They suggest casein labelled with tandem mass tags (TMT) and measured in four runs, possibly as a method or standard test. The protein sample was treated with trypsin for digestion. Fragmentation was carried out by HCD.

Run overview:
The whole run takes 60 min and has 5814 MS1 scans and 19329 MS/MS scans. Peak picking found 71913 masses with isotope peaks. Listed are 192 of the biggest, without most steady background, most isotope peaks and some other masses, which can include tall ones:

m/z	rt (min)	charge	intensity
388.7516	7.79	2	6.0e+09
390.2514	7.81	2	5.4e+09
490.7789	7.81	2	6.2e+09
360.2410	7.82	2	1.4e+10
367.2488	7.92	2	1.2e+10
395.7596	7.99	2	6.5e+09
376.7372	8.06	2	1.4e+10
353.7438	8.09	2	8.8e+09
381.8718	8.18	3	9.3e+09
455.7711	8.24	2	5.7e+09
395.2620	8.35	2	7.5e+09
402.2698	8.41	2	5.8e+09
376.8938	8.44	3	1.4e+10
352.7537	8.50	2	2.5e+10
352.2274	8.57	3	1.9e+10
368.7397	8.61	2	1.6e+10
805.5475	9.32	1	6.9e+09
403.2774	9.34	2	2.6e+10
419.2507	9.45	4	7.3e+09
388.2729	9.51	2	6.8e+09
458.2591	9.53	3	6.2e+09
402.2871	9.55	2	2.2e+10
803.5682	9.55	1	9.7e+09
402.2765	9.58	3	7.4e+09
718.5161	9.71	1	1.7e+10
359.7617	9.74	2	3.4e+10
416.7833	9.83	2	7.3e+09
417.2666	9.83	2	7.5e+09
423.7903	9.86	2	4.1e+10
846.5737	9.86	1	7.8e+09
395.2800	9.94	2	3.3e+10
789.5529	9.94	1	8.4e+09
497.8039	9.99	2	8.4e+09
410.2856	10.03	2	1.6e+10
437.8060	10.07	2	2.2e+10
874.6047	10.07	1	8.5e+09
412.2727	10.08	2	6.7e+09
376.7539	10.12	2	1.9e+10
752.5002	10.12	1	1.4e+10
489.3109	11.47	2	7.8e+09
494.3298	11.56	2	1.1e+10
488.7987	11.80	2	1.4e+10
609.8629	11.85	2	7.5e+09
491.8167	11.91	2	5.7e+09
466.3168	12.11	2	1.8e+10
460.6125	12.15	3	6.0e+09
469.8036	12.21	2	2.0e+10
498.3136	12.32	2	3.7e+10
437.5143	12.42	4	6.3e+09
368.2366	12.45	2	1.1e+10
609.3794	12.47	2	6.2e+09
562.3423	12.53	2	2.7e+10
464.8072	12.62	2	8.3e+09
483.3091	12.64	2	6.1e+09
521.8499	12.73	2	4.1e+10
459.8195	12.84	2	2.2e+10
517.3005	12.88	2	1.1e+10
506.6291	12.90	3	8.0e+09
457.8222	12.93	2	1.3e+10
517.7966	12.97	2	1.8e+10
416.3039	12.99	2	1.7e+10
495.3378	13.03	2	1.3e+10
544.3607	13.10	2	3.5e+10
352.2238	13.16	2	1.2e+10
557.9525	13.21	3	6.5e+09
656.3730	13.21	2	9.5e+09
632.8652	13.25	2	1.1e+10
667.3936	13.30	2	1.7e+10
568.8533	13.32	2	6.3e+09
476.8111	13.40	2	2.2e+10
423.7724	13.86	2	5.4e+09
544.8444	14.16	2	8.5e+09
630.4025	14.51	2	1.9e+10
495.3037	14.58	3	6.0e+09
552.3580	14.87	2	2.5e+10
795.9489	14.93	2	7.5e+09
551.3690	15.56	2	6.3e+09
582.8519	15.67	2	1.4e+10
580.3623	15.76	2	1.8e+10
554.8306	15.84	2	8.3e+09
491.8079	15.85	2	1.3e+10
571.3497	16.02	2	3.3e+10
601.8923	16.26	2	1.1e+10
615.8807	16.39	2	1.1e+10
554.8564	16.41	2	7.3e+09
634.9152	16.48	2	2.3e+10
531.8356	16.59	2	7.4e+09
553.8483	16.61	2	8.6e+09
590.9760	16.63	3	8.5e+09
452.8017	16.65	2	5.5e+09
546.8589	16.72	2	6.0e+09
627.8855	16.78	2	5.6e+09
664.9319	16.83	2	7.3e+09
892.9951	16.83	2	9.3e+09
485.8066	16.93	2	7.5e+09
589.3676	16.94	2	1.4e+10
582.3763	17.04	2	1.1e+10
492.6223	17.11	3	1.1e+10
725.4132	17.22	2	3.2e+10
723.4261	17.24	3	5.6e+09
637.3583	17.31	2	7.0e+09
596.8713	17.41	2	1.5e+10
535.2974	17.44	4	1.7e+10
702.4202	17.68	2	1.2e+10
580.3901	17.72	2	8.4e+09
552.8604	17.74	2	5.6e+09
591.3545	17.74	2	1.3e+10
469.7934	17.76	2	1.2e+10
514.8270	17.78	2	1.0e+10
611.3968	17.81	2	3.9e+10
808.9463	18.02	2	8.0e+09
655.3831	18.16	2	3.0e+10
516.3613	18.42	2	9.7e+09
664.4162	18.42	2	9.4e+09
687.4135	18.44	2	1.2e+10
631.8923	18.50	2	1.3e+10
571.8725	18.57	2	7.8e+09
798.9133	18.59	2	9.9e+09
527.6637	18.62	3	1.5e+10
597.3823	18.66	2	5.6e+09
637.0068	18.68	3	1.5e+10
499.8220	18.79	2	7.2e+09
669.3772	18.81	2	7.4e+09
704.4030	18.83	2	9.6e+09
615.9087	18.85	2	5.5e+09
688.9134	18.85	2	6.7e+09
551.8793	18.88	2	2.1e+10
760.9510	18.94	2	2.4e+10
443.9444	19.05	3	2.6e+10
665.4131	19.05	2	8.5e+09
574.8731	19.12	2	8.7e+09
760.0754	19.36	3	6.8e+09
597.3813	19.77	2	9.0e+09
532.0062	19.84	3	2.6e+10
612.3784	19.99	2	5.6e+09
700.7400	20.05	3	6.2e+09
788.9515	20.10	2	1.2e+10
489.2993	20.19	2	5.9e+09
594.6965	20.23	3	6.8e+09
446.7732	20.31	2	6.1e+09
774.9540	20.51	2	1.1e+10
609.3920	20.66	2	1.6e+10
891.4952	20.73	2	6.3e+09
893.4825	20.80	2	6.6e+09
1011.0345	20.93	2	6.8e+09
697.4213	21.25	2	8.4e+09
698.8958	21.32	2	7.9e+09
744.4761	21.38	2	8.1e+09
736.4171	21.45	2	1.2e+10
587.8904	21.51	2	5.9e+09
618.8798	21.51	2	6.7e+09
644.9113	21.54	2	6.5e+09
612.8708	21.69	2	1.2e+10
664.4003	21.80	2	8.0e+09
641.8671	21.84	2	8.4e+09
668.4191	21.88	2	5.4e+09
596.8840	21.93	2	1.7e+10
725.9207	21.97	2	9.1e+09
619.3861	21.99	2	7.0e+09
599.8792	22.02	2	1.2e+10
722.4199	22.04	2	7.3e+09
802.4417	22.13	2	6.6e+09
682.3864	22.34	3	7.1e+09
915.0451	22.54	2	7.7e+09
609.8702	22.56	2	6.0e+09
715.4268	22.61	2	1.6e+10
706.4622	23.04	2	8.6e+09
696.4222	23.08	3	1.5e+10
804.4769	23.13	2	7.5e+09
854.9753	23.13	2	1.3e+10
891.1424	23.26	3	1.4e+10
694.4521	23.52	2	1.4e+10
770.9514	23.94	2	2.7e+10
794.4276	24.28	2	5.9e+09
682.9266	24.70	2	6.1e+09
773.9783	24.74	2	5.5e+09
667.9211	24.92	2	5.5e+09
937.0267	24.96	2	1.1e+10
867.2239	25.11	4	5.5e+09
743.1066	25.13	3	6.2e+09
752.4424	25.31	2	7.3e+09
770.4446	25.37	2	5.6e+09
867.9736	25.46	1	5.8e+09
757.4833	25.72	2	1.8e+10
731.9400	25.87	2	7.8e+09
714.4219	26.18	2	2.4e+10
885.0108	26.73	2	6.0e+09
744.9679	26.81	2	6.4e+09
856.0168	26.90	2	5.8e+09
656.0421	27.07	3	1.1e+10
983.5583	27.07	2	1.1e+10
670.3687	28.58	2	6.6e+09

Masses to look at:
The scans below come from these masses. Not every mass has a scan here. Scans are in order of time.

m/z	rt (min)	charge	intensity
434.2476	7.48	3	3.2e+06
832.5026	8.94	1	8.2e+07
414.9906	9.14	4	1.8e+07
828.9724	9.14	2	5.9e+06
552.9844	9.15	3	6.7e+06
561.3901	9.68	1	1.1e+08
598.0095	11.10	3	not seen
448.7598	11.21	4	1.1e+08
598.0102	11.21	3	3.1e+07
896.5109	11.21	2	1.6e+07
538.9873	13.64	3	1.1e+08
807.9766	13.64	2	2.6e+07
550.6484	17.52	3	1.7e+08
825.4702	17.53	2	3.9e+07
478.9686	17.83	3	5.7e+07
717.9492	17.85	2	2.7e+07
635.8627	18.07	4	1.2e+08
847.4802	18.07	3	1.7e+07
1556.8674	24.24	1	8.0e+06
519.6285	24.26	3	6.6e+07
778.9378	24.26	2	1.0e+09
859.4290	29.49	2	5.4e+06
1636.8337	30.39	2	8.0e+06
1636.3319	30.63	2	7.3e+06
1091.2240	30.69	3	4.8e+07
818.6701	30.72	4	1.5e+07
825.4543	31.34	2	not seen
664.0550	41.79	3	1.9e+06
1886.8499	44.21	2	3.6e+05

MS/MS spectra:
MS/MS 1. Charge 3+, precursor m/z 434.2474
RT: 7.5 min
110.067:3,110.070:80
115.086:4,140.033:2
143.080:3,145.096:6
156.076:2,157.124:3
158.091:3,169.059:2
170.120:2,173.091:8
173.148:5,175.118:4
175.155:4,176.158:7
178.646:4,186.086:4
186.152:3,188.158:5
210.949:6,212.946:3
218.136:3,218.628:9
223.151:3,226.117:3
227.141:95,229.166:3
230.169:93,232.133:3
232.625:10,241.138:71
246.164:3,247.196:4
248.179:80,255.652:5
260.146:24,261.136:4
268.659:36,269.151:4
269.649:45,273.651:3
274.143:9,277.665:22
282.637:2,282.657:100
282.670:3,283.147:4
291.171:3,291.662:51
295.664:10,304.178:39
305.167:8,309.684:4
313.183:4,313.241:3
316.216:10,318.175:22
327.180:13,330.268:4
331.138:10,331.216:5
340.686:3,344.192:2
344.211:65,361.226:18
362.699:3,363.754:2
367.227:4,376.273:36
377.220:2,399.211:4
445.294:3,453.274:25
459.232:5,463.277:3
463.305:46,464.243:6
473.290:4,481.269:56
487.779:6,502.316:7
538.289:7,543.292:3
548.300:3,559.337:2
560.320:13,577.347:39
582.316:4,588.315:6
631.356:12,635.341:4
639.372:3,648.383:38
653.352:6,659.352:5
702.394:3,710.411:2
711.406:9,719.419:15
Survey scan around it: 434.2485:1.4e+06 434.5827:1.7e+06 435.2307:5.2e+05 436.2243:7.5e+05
Candidate peptides:
  (tmt)-NHTAANSK(tmt), 0.99
Fragment ions: 376.273 y1; 463.305 y2; 577.347 y3; 648.383 y4; 719.419 y5; 344.211 b1; 481.269 b2; 241.138 b2++; 582.316 b3; 291.662 b3++; 653.352 b4; 327.180 b4++; 362.699 b5++; 445.294 y2-H2O; 223.151 y2-H2O++; 559.337 y3-H2O; 560.320 y3-NH3; 631.356 y4-NH3; 702.394 y5-NH3; 464.243 b2-NH3; 232.133 b2-H2O++; 232.625 b2-NH3++; 282.657 b3-H2O++; 283.147 b3-NH3++; 635.341 b4-H2O; 318.175 b4-H2O++; 316.216 a1; 453.274 a2; 115.086 internal AA-CO; 143.080 internal AA; 145.096 internal TA-CO; 158.091 internal AN-CO; 173.091 internal TA; 186.086 internal AN; 110.070 H immonium; 230.169 tag ion

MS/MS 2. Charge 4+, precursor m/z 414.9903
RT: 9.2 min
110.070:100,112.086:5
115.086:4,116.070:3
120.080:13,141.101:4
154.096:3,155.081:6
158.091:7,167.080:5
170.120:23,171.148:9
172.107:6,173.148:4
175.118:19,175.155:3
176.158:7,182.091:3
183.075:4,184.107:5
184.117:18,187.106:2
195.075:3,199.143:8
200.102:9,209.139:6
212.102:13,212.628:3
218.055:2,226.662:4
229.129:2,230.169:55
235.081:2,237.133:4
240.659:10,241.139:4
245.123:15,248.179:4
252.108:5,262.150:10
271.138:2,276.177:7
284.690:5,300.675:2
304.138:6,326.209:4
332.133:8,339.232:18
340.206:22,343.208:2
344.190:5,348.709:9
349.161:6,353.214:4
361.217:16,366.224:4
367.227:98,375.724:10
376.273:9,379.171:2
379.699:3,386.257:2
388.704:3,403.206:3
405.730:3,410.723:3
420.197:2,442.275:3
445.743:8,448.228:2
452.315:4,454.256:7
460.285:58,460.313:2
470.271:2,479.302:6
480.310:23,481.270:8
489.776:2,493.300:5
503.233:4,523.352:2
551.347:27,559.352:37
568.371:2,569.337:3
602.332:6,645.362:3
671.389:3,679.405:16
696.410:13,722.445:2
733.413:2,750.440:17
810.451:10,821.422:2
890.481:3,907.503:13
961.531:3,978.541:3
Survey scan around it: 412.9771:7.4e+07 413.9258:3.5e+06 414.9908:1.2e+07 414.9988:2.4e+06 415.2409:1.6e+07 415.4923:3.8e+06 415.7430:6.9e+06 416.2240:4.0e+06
Candidate peptides:
  (tmt)-HLAQAPNHVVVSR, 0.99
Fragment ions: 175.118 y1; 262.150 y2; 361.217 y3; 460.285 y4; 559.352 y5; 696.410 y6; 348.709 y6++; 810.451 y7; 405.730 y7++; 907.503 y8; 454.256 y8++; 978.541 y9; 489.776 y9++; 367.227 b1; 184.117 b1++; 480.310 b2; 240.659 b2++; 551.347 b3; 276.177 b3++; 679.405 b4; 340.206 b4++; 750.440 b5; 375.724 b5++; 961.531 b7; 481.270 b7++; 158.091 y1-NH3; 245.123 y2-NH3; 343.208 y3-H2O; 344.190 y3-NH3; 172.107 y3-H2O++; 442.275 y4-H2O; 890.481 y8-NH3; 445.743 y8-NH3++; 733.413 b5-NH3; 339.232 a1; 452.315 a2; 523.352 a3; 722.445 a5; 171.148 internal VV-CO; 184.107 internal PN-CO; 187.106 internal VS; 199.143 internal VV; 200.102 internal AQ; 209.139 internal HV-CO; 212.102 internal PN; 237.133 internal HV; 252.108 internal NH; 271.138 internal AQA; 349.161 internal PNH; 420.197 internal APNH; 448.228 internal PNHV; 110.070 H immonium; 112.086 R-NH3 immonium; 230.169 tag ion

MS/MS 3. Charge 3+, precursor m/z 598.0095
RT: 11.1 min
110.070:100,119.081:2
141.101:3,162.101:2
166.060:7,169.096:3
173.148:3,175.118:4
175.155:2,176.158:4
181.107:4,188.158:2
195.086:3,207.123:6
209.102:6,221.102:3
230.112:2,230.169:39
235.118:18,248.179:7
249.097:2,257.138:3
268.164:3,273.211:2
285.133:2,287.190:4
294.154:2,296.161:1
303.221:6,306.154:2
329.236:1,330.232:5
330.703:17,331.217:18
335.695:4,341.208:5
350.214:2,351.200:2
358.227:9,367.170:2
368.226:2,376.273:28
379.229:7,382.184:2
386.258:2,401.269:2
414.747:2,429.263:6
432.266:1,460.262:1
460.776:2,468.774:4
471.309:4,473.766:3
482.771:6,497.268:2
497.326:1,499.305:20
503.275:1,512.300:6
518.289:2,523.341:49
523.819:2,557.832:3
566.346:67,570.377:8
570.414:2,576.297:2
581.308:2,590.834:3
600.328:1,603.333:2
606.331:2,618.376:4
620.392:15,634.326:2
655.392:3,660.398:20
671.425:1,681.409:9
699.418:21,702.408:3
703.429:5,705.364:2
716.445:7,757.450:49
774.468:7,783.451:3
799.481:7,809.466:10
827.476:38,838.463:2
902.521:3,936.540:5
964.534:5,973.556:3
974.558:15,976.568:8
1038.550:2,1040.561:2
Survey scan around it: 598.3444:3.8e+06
Candidate peptides:
  (tmt)-TPAVTQHAPHFK(tmt), 0.99
Fragment ions: 376.273 y1; 523.341 y2; 660.398 y3; 330.703 y3++; 757.450 y4; 379.229 y4++; 414.747 y5++; 331.217 b1; 499.305 b3; 699.418 b5; 827.476 b6; 964.534 b7; 482.771 b7++; 518.289 b8++; 681.409 b5-H2O; 809.466 b6-H2O; 473.766 b7-H2O++; 303.221 a1; 471.309 a3; 671.425 a5; 799.481 a6; 936.540 a7; 141.101 internal PA-CO; 169.096 internal PA; 181.107 internal HA-CO; 207.123 internal PH-CO; 209.102 internal HA; 230.112 internal TQ; 235.118 internal PH; 257.138 internal HF-CO; 268.164 internal PAV; 285.133 internal HF; 306.154 internal HAP; 367.170 internal TQH; 382.184 internal PHF; 497.268 internal PAVTQ; 634.326 internal PAVTQH; 110.070 H immonium; 230.169 tag ion

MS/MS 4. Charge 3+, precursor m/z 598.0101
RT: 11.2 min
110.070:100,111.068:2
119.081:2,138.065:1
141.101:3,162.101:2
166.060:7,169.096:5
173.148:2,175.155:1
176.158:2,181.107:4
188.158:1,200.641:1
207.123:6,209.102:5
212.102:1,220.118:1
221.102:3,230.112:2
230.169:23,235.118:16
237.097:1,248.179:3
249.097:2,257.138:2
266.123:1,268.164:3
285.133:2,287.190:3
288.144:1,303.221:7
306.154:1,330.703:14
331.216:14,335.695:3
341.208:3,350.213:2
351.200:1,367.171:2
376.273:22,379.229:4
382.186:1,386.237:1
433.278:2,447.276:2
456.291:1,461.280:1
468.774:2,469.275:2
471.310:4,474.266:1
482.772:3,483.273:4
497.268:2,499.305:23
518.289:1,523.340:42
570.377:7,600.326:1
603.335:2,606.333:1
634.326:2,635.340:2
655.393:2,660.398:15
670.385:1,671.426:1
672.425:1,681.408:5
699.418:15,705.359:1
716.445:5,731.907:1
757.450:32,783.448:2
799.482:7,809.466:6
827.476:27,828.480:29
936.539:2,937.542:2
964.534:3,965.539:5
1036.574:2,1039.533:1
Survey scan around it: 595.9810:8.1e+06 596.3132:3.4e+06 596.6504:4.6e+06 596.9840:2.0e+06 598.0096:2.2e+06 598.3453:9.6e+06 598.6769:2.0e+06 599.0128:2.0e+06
Same precursor as scan 3 and at about the same time. The peaks in common include scan 3's b7++, b8++, y1, y2, y3, y3++, y4 and y4++.
Candidate peptides:
  (tmt)-TPAVTQHAPHFK(tmt), 0.99
Fragment ions: 376.273 y1; 523.340 y2; 660.398 y3; 330.703 y3++; 757.450 y4; 379.229 y4++; 828.480 y5; 965.539 y6; 483.273 y6++; 331.216 b1; 499.305 b3; 699.418 b5; 827.476 b6; 964.534 b7; 482.772 b7++; 518.289 b8++; 635.340 b10++; 681.408 b5-H2O; 809.466 b6-H2O; 303.221 a1; 471.310 a3; 671.426 a5; 799.482 a6; 936.539 a7; 141.101 internal PA-CO; 169.096 internal PA; 181.107 internal HA-CO; 207.123 internal PH-CO; 209.102 internal HA; 212.102 internal TQ-H2O; 230.112 internal TQ; 235.118 internal PH; 257.138 internal HF-CO; 266.123 internal QH; 268.164 internal PAV; 285.133 internal HF; 306.154 internal HAP; 367.171 internal TQH; 382.186 internal PHF; 497.268 internal PAVTQ; 634.326 internal PAVTQH; 110.070 H immonium; 230.169 tag ion; 937.542 a7 iso1

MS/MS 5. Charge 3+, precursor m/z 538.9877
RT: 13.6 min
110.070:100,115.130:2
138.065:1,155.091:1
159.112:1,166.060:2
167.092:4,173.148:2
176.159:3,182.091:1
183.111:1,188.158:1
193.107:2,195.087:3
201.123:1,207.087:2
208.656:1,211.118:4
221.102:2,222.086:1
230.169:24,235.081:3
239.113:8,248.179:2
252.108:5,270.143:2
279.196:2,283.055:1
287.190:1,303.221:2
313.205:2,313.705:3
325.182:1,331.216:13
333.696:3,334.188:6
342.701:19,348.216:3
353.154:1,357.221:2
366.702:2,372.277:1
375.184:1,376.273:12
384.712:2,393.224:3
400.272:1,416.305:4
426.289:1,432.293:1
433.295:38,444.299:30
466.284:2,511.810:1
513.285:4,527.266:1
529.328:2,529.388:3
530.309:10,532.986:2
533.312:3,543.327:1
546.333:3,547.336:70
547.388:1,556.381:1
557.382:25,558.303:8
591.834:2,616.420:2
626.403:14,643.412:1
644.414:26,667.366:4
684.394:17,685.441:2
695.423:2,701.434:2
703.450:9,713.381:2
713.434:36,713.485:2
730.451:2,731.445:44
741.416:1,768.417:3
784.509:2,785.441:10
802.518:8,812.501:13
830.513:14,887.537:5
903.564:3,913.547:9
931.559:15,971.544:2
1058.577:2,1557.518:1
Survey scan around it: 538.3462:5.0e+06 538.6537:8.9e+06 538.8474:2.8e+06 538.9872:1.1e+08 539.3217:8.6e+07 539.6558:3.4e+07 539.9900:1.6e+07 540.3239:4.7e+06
Candidate peptides:
  (tmt)-TILSSVTHNGK(tmt), 0.99
Fragment ions: 376.273 y1; 433.295 y2; 547.336 y3; 684.394 y4; 342.701 y4++; 785.441 y5; 393.224 y5++; 971.544 y7; 1058.577 y8; 331.216 b1; 444.299 b2; 557.382 b3; 644.414 b4; 731.445 b5; 830.513 b6; 931.559 b7; 591.834 b9++; 529.328 y3-H2O; 530.309 y3-NH3; 667.366 y4-NH3; 334.188 y4-NH3++; 768.417 y5-NH3; 384.712 y5-NH3++; 426.289 b2-H2O; 626.403 b4-H2O; 713.434 b5-H2O; 812.501 b6-H2O; 913.547 b7-H2O; 303.221 a1; 416.305 a2; 529.388 a3; 616.420 a4; 703.450 a5; 802.518 a6; 903.564 a7; 532.986 precursor-H2O+++; 533.312 precursor-NH3+++; 183.111 internal LS-H2O; 201.123 internal LS; 211.118 internal TH-CO; 221.102 internal TH-H2O; 239.113 internal TH; 252.108 internal HN; 353.154 internal THN; 375.184 internal SSVT; 110.070 H immonium; 230.169 tag ion

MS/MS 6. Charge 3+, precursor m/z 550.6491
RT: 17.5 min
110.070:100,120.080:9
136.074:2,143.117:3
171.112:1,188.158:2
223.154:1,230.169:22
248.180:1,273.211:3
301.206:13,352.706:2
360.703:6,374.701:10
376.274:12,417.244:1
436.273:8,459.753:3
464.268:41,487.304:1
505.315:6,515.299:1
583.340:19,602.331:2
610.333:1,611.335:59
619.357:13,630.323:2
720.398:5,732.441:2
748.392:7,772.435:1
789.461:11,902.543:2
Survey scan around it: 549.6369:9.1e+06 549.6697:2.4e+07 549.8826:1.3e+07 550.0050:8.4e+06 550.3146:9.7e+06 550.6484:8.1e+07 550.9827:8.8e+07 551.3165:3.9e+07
Candidate peptides:
  (tmt)-AYFHLGINEK(tmt), 0.99
Fragment ions: 376.274 y1; 505.315 y2; 619.357 y3; 732.441 y4; 789.461 y5; 902.543 y6; 301.206 b1; 464.268 b2; 611.335 b3; 748.392 b4; 374.701 b4++; 459.753 b6++; 487.304 y2-H2O; 602.331 y3-NH3; 772.435 y5-NH3; 273.211 a1; 436.273 a2; 583.340 a3; 720.398 a4; 143.117 internal LG-CO; 171.112 internal LG; 110.070 H immonium; 120.080 F immonium; 136.074 Y immonium; 230.169 tag ion

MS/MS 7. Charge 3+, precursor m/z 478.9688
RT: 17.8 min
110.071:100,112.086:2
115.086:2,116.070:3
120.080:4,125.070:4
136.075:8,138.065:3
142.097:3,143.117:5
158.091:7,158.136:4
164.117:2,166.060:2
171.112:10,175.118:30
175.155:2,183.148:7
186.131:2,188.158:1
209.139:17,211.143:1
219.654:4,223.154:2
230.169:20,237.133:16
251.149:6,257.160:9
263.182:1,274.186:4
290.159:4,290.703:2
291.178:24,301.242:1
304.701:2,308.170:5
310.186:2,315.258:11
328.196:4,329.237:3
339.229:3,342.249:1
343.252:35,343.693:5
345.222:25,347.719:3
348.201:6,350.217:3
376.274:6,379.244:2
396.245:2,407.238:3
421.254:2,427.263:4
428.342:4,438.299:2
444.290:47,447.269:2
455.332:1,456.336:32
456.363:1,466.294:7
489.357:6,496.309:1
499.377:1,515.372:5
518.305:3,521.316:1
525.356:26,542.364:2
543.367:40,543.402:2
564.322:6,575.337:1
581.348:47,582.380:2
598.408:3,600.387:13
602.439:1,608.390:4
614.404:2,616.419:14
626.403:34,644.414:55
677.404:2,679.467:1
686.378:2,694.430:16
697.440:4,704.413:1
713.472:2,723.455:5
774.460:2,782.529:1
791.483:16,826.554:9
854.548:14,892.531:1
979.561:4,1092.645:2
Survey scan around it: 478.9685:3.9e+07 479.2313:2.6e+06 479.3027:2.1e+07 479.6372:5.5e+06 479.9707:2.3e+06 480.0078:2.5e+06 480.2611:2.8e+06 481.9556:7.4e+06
Candidate peptides:
  (tmt)-LLSTPLHVAVR, 0.99
Fragment ions: 175.118 y1; 274.186 y2; 345.222 y3; 444.290 y4; 581.348 y5; 291.178 y5++; 694.430 y6; 347.719 y6++; 791.483 y7; 396.245 y7++; 892.531 y8; 979.561 y9; 1092.645 y10; 343.252 b1; 456.336 b2; 543.367 b3; 644.414 b4; 854.548 b6; 496.309 b7++; 158.091 y1-NH3; 257.160 y2-NH3; 328.196 y3-NH3; 427.263 y4-NH3; 564.322 y5-NH3; 677.404 y6-NH3; 774.460 y7-NH3; 525.356 b3-H2O; 626.403 b4-H2O; 723.455 b5-H2O; 315.258 a1; 428.342 a2; 515.372 a3; 616.419 a4; 826.554 a6; 143.117 internal VA-CO; 171.112 internal VA; 183.148 internal PL-CO; 209.139 internal HV-CO; 211.143 internal PL; 223.154 internal LH-CO; 237.133 internal HV; 251.149 internal LH; 308.170 internal HVA; 348.201 internal PLH; 350.217 internal LHV; 407.238 internal HVAV; 421.254 internal LHVA; 447.269 internal PLHV; 518.305 internal PLHVA; 110.071 H immonium; 112.086 R-NH3 immonium; 230.169 tag ion

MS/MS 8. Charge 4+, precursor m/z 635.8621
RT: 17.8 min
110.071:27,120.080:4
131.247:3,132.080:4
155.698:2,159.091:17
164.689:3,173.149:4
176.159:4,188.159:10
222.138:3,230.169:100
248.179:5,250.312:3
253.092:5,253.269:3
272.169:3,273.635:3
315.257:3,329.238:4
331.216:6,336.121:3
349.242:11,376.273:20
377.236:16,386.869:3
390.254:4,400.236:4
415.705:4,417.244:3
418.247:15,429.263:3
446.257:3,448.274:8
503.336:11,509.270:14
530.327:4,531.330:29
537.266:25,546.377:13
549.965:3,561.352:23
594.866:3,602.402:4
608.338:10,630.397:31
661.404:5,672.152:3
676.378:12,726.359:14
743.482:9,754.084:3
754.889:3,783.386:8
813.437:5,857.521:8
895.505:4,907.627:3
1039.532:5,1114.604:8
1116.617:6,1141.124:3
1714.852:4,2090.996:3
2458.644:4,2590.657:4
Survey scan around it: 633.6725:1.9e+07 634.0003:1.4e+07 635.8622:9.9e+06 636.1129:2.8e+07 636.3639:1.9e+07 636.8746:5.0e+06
Candidate peptides:
  (tmt)-TSLVLNWTK(tmt)PEHDGGAK(tmt), 0.99
Fragment ions: 376.273 y1; 561.352 y4; 676.378 y5; 813.437 y6; 1039.532 y8; 331.216 b1; 418.247 b2; 531.330 b3; 630.397 b4; 743.482 b5; 857.521 b6; 400.236 b2-H2O; 390.254 a2; 503.336 a3; 602.402 a4; 110.071 H immonium; 159.091 W immonium; 230.169 tag ion

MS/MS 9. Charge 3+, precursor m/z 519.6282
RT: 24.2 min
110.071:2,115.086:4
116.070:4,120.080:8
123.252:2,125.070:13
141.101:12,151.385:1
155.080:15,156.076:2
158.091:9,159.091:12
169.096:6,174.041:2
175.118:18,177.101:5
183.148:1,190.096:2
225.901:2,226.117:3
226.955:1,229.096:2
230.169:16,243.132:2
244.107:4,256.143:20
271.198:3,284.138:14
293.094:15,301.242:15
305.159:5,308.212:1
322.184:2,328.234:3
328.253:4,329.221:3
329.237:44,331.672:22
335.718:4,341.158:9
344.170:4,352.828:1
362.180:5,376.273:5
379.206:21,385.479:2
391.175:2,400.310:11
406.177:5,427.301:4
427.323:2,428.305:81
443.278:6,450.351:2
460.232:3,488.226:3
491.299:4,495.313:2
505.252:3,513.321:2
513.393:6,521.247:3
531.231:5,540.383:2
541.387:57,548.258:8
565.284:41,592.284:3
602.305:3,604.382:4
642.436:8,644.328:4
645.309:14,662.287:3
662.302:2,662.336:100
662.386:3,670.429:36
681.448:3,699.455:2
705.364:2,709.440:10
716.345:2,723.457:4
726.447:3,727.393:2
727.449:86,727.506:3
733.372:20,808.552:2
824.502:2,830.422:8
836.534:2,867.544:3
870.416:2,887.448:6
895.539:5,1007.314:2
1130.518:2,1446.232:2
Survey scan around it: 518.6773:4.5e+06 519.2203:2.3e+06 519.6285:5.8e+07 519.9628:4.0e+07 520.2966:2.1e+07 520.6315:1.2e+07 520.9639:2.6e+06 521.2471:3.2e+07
Candidate peptides:
  (tmt)-VVLEGPAPWGFR, 0.99
Fragment ions: 175.118 y1; 322.184 y2; 379.206 y3; 565.284 y4; 662.336 y5; 331.672 y5++; 733.372 y6; 830.422 y7; 887.448 y8; 329.237 b1; 428.305 b2; 541.387 b3; 670.429 b4; 727.449 b5; 824.502 b6; 895.539 b7; 158.091 y1-NH3; 305.159 y2-NH3; 362.180 y3-NH3; 548.258 y4-NH3; 645.309 y5-NH3; 716.345 y6-NH3; 870.416 y8-NH3; 709.440 b5-H2O; 301.242 a1; 400.310 a2; 513.393 a3; 642.436 a4; 699.455 a5; 867.544 a7; 141.101 internal PA-CO; 155.080 internal GP; 169.096 internal PA; 226.117 internal GPA; 243.132 internal LE; 244.107 internal WG; 256.143 internal PW-CO; 284.138 internal PW; 341.158 internal PWG; 391.175 internal WGF; 488.226 internal PWGF; 120.080 F immonium; 159.091 W immonium; 230.169 tag ion

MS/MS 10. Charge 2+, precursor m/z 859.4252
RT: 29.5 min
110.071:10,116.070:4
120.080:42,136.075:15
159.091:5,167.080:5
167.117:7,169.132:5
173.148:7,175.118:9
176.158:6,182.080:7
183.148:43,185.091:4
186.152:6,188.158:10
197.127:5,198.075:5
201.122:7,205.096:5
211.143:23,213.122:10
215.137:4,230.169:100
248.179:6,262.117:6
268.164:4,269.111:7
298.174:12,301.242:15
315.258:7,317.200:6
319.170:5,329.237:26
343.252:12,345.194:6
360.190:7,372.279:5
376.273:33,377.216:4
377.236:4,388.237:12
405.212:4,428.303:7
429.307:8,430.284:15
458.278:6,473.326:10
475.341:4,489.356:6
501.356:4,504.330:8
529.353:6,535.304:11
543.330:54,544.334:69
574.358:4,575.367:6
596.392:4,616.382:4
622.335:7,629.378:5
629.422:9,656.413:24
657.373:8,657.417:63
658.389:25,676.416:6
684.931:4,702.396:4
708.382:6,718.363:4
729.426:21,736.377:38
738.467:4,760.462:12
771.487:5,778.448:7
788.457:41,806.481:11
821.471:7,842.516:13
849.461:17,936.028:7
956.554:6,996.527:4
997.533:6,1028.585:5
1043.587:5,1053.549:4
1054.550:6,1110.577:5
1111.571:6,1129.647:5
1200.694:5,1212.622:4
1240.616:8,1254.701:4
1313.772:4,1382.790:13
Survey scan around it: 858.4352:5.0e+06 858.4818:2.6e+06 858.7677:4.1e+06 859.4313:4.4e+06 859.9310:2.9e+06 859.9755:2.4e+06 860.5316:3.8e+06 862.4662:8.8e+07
Candidate peptides:
  (tmt)-SAFSNLFGGEPLSY, 0.85
Fragment ions: 182.080 y1; 269.111 y2; 317.200 b1; 388.237 b2; 535.304 b3; 622.335 b4; 736.377 b5; 849.461 b6; 996.527 b7; 1053.549 b8; 1110.577 b9; 718.363 b5-H2O; 708.382 a5; 821.471 a6; 120.080 F immonium; 136.075 Y immonium; 230.169 tag ion; 1111.571 b9 iso1

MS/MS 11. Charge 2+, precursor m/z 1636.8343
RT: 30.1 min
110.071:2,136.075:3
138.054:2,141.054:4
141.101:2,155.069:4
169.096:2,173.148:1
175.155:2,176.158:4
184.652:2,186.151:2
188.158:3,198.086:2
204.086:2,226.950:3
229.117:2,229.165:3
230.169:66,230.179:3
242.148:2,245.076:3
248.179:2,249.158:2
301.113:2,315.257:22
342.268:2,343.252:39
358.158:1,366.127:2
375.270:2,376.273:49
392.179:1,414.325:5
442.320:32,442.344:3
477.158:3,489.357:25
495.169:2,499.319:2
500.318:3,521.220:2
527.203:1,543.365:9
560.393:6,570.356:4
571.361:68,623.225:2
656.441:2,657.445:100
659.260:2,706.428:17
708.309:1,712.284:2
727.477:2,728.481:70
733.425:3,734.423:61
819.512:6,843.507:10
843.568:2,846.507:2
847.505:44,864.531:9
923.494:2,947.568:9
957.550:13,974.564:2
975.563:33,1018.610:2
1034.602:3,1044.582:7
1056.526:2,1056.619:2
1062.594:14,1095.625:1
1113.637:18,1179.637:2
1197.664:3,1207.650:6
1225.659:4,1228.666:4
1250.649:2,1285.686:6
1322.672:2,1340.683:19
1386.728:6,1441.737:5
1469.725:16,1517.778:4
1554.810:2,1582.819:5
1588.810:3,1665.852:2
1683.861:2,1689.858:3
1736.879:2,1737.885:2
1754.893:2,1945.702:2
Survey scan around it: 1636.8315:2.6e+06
Candidate peptides:
  (tmt)-IVEYLQSYDEITAMTGDGVNDAPALK(tmt) picked at isotope +1, 0.99
Fragment ions: 376.273 y1; 489.357 y2; 560.393 y3; 657.445 y4; 728.481 y5; 843.507 y6; 957.550 y7; 1056.619 y8; 1113.637 y9; 1228.666 y10; 1285.686 y11; 1386.728 y12; 1517.778 y13; 1588.810 y14; 1689.858 y15; 343.252 b1; 442.320 b2; 571.361 b3; 734.423 b4; 847.505 b5; 975.563 b6; 1062.594 b7; 1225.659 b8; 1340.683 b9; 1469.725 b10; 1582.819 b11; 1683.861 b12; 1754.893 b13; 1095.625 y9-H2O; 1044.582 b7-H2O; 1207.650 b8-H2O; 1322.672 b9-H2O; 1665.852 b12-H2O; 1736.879 b13-H2O; 315.257 a1; 414.325 a2; 543.365 a3; 706.428 a4; 819.512 a5; 947.568 a6; 1034.602 a7; 1197.664 a8; 1441.737 a10; 1554.810 a11; 141.101 internal AP-CO; 169.096 internal AP; 229.117 internal VE; 242.148 internal LQ; 245.076 internal DE; 301.113 internal NDA; 358.158 internal DEI; 366.127 internal SYD; 392.179 internal VEY; 495.169 internal SYDE; 521.220 internal YDEI; 136.075 Y immonium; 230.169 tag ion; 1737.885 b13-H2O iso1

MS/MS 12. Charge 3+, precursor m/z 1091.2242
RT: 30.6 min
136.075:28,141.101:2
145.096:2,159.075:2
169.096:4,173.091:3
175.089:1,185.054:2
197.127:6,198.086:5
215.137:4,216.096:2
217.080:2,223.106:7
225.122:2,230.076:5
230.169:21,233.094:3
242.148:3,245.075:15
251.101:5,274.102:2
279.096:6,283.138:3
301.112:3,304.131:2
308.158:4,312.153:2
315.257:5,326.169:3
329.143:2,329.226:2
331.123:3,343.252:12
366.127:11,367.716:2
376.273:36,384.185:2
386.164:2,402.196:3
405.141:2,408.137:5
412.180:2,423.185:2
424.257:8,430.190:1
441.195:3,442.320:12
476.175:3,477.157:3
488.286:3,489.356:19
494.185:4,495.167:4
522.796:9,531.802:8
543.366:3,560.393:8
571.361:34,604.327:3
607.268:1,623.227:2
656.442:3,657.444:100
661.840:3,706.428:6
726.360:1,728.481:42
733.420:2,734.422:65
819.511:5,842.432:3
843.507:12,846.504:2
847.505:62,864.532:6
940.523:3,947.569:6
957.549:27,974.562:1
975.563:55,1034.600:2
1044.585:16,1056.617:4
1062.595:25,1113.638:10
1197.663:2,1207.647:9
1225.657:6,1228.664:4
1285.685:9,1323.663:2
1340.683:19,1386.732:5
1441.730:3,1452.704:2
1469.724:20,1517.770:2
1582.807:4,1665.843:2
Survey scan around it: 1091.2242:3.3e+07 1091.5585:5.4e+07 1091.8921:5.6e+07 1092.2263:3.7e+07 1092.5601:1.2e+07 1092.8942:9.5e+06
Candidate peptides:
  (tmt)-IVEYLQSYDEITAMTGDGVNDAPALK(tmt), 0.99
Fragment ions: 376.273 y1; 489.356 y2; 560.393 y3; 657.444 y4; 329.226 y4++; 728.481 y5; 843.507 y6; 957.549 y7; 1056.617 y8; 1113.638 y9; 1228.664 y10; 1285.685 y11; 1386.732 y12; 1517.770 y13; 343.252 b1; 442.320 b2; 571.361 b3; 734.422 b4; 847.505 b5; 975.563 b6; 1062.595 b7; 1225.657 b8; 1340.683 b9; 1469.724 b10; 1582.807 b11; 940.523 y7-NH3; 1044.585 b7-H2O; 1207.647 b8-H2O; 1323.663 b9-NH3; 1452.704 b10-NH3; 1665.843 b12-H2O; 315.257 a1; 543.366 a3; 706.428 a4; 819.511 a5; 947.569 a6; 1034.600 a7; 1197.663 a8; 1441.730 a10; 141.101 internal AP-CO; 145.096 internal TA-CO; 159.075 internal TG; 169.096 internal AP; 173.091 internal TA; 197.127 internal IT-H2O; 198.086 internal QS-H2O; 215.137 internal IT; 216.096 internal QS; 217.080 internal DE-CO; 223.106 internal SY-CO; 230.076 internal ND; 233.094 internal MT; 242.148 internal LQ; 245.075 internal DE; 251.101 internal SY; 274.102 internal TGD; 279.096 internal YD; 301.112 internal NDA; 304.131 internal TAM; 329.143 internal VND; 331.123 internal TGDG; 366.127 internal SYD; 386.164 internal DGVN; 405.141 internal MTGD; 408.137 internal YDE; 494.185 internal QSYD; 495.167 internal SYDE; 136.075 Y immonium; 230.169 tag ion

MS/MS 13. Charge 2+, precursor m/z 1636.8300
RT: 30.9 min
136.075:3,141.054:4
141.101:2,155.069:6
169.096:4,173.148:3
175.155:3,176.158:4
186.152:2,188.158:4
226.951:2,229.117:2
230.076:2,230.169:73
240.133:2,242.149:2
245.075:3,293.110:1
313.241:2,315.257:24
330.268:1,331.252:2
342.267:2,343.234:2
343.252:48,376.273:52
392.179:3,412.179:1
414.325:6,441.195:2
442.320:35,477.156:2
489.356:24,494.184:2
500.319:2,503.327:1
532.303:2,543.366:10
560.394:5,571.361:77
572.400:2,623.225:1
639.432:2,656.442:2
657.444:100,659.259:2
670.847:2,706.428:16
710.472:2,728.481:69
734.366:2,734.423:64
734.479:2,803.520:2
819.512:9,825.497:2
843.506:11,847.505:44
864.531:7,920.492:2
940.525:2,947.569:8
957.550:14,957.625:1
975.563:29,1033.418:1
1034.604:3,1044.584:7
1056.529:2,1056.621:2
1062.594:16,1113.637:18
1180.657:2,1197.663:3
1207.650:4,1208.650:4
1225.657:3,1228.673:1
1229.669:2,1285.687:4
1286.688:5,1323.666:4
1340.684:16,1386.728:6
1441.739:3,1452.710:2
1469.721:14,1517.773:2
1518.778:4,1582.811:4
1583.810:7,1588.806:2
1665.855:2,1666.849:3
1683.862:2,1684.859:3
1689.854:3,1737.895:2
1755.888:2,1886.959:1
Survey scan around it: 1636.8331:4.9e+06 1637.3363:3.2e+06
Candidate peptides:
  (tmt)-IVEYLQSYDEITAMTGDGVNDAPALK(tmt) picked at isotope +1, 0.99
Fragment ions: 376.273 y1; 489.356 y2; 560.394 y3; 657.444 y4; 728.481 y5; 843.506 y6; 957.550 y7; 1056.621 y8; 1113.637 y9; 1228.673 y10; 1285.687 y11; 1386.728 y12; 1517.773 y13; 1588.806 y14; 1689.854 y15; 343.252 b1; 442.320 b2; 571.361 b3; 734.423 b4; 847.505 b5; 975.563 b6; 1062.594 b7; 1225.657 b8; 1340.684 b9; 1469.721 b10; 1582.811 b11; 1683.862 b12; 639.432 y4-H2O; 825.497 y6-H2O; 940.525 y7-NH3; 1044.584 b7-H2O; 1207.650 b8-H2O; 1323.666 b9-NH3; 1452.710 b10-NH3; 1665.855 b12-H2O; 315.257 a1; 414.325 a2; 543.366 a3; 706.428 a4; 819.512 a5; 947.569 a6; 1034.604 a7; 1197.663 a8; 1441.739 a10; 141.101 internal AP-CO; 169.096 internal AP; 229.117 internal VE; 230.076 internal ND; 240.133 internal APA; 242.149 internal LQ; 245.075 internal DE; 293.110 internal EY; 392.179 internal VEY; 494.184 internal QSYD; 136.075 Y immonium; 230.169 tag ion; 1208.650 b8-H2O iso1; 1229.669 y10 iso1; 1286.688 y11 iso1; 1518.778 y13 iso1; 1583.810 b11 iso1; 1666.849 b12-H2O iso1; 1684.859 b12 iso1

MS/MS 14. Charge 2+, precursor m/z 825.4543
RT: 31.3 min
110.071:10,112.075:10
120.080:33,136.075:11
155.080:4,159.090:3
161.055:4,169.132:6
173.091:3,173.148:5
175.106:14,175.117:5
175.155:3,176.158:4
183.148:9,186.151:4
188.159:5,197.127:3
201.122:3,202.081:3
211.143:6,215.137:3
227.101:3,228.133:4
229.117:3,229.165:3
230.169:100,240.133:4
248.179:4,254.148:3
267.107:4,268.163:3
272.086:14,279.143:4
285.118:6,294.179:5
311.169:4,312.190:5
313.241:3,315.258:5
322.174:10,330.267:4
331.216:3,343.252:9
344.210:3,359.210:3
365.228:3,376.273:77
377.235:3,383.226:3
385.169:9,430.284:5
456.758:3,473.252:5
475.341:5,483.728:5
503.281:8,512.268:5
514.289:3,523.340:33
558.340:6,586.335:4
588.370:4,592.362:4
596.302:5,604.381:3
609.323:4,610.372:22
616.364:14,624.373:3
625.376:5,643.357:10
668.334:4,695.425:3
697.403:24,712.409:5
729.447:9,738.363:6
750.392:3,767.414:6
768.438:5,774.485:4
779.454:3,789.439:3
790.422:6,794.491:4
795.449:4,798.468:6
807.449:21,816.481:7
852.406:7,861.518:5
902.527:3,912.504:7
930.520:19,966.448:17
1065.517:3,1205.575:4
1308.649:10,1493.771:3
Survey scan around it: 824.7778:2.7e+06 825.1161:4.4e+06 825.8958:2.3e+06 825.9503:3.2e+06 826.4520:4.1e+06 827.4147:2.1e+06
Candidate peptides: unassigned

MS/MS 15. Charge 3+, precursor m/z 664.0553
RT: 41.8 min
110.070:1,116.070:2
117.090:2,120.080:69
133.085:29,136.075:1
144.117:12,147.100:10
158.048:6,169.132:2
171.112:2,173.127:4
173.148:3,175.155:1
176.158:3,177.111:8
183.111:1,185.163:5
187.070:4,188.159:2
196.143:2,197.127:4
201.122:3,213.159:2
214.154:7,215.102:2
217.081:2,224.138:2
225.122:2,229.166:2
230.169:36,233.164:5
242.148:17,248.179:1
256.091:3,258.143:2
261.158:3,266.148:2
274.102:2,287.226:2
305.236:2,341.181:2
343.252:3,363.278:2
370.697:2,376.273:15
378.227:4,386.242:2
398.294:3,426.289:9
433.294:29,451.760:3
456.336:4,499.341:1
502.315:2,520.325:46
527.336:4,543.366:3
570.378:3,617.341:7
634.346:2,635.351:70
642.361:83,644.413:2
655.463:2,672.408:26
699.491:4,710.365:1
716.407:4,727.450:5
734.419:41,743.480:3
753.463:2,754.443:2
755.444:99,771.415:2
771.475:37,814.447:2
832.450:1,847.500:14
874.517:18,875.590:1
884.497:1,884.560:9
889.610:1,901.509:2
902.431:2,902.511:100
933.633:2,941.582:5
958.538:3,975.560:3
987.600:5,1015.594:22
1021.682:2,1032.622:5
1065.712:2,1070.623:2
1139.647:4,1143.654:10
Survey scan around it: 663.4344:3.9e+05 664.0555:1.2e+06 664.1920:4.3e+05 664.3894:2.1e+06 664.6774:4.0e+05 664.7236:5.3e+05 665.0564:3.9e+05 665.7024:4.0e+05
Candidate peptides:
  (tmt)-PVTDLFLQLVDSGK(tmt), 0.99
Fragment ions: 376.273 y1; 433.294 y2; 520.325 y3; 635.351 y4; 734.419 y5; 847.500 y6; 975.560 y7; 426.289 b2; 527.336 b3; 642.361 b4; 755.444 b5; 902.511 b6; 1015.594 b7; 1143.654 b8; 502.315 y3-H2O; 617.341 y4-H2O; 716.407 y5-H2O; 958.538 y7-NH3; 1070.623 y8-H2O; 884.497 b6-H2O; 398.294 a2; 499.341 a3; 727.450 a5; 874.517 a6; 987.600 a7; 173.127 internal VT-CO; 183.111 internal VT-H2O; 185.163 internal LV-CO; 201.122 internal VT; 213.159 internal LV; 214.154 internal LQ-CO; 215.102 internal VD; 217.081 internal TD; 233.164 internal LF-CO; 242.148 internal LQ; 261.158 internal LF; 120.080 F immonium; 230.169 tag ion

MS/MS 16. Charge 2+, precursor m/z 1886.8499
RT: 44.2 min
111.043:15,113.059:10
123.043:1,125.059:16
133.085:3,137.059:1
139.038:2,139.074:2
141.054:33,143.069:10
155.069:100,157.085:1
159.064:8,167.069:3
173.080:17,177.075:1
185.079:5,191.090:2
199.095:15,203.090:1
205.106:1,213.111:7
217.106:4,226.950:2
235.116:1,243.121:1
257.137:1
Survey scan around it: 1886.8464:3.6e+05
Candidate peptides: none found

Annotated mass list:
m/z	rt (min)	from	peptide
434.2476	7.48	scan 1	(tmt)-NHTAANSK(tmt)
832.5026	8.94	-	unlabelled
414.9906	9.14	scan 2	(tmt)-HLAQAPNHVVVSR
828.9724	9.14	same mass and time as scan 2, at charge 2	(tmt)-HLAQAPNHVVVSR
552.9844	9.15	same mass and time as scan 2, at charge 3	(tmt)-HLAQAPNHVVVSR
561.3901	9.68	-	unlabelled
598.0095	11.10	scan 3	(tmt)-TPAVTQHAPHFK(tmt)
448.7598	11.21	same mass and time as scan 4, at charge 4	(tmt)-TPAVTQHAPHFK(tmt)
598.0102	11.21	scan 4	(tmt)-TPAVTQHAPHFK(tmt)
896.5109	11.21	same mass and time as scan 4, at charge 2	(tmt)-TPAVTQHAPHFK(tmt)
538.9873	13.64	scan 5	(tmt)-TILSSVTHNGK(tmt)
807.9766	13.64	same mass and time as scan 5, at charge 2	(tmt)-TILSSVTHNGK(tmt)
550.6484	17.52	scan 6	(tmt)-AYFHLGINEK(tmt)
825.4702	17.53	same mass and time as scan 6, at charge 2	(tmt)-AYFHLGINEK(tmt)
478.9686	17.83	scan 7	(tmt)-LLSTPLHVAVR
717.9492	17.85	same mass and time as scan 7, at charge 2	(tmt)-LLSTPLHVAVR
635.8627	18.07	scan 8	(tmt)-TSLVLNWTK(tmt)PEHDGGAK(tmt)
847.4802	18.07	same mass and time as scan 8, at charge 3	(tmt)-TSLVLNWTK(tmt)PEHDGGAK(tmt)
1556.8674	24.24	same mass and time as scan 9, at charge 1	(tmt)-VVLEGPAPWGFR
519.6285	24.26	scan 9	(tmt)-VVLEGPAPWGFR
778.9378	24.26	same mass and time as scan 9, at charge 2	(tmt)-VVLEGPAPWGFR
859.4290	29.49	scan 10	(tmt)-SAFSNLFGGEPLSY
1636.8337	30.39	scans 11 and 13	(tmt)-IVEYLQSYDEITAMTGDGVNDAPALK(tmt) picked at isotope +1
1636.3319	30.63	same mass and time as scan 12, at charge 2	(tmt)-IVEYLQSYDEITAMTGDGVNDAPALK(tmt)
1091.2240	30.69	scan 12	(tmt)-IVEYLQSYDEITAMTGDGVNDAPALK(tmt)
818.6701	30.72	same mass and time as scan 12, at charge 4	(tmt)-IVEYLQSYDEITAMTGDGVNDAPALK(tmt)
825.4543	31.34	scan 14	unlabelled
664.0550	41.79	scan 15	(tmt)-PVTDLFLQLVDSGK(tmt)
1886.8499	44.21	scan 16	unlabelled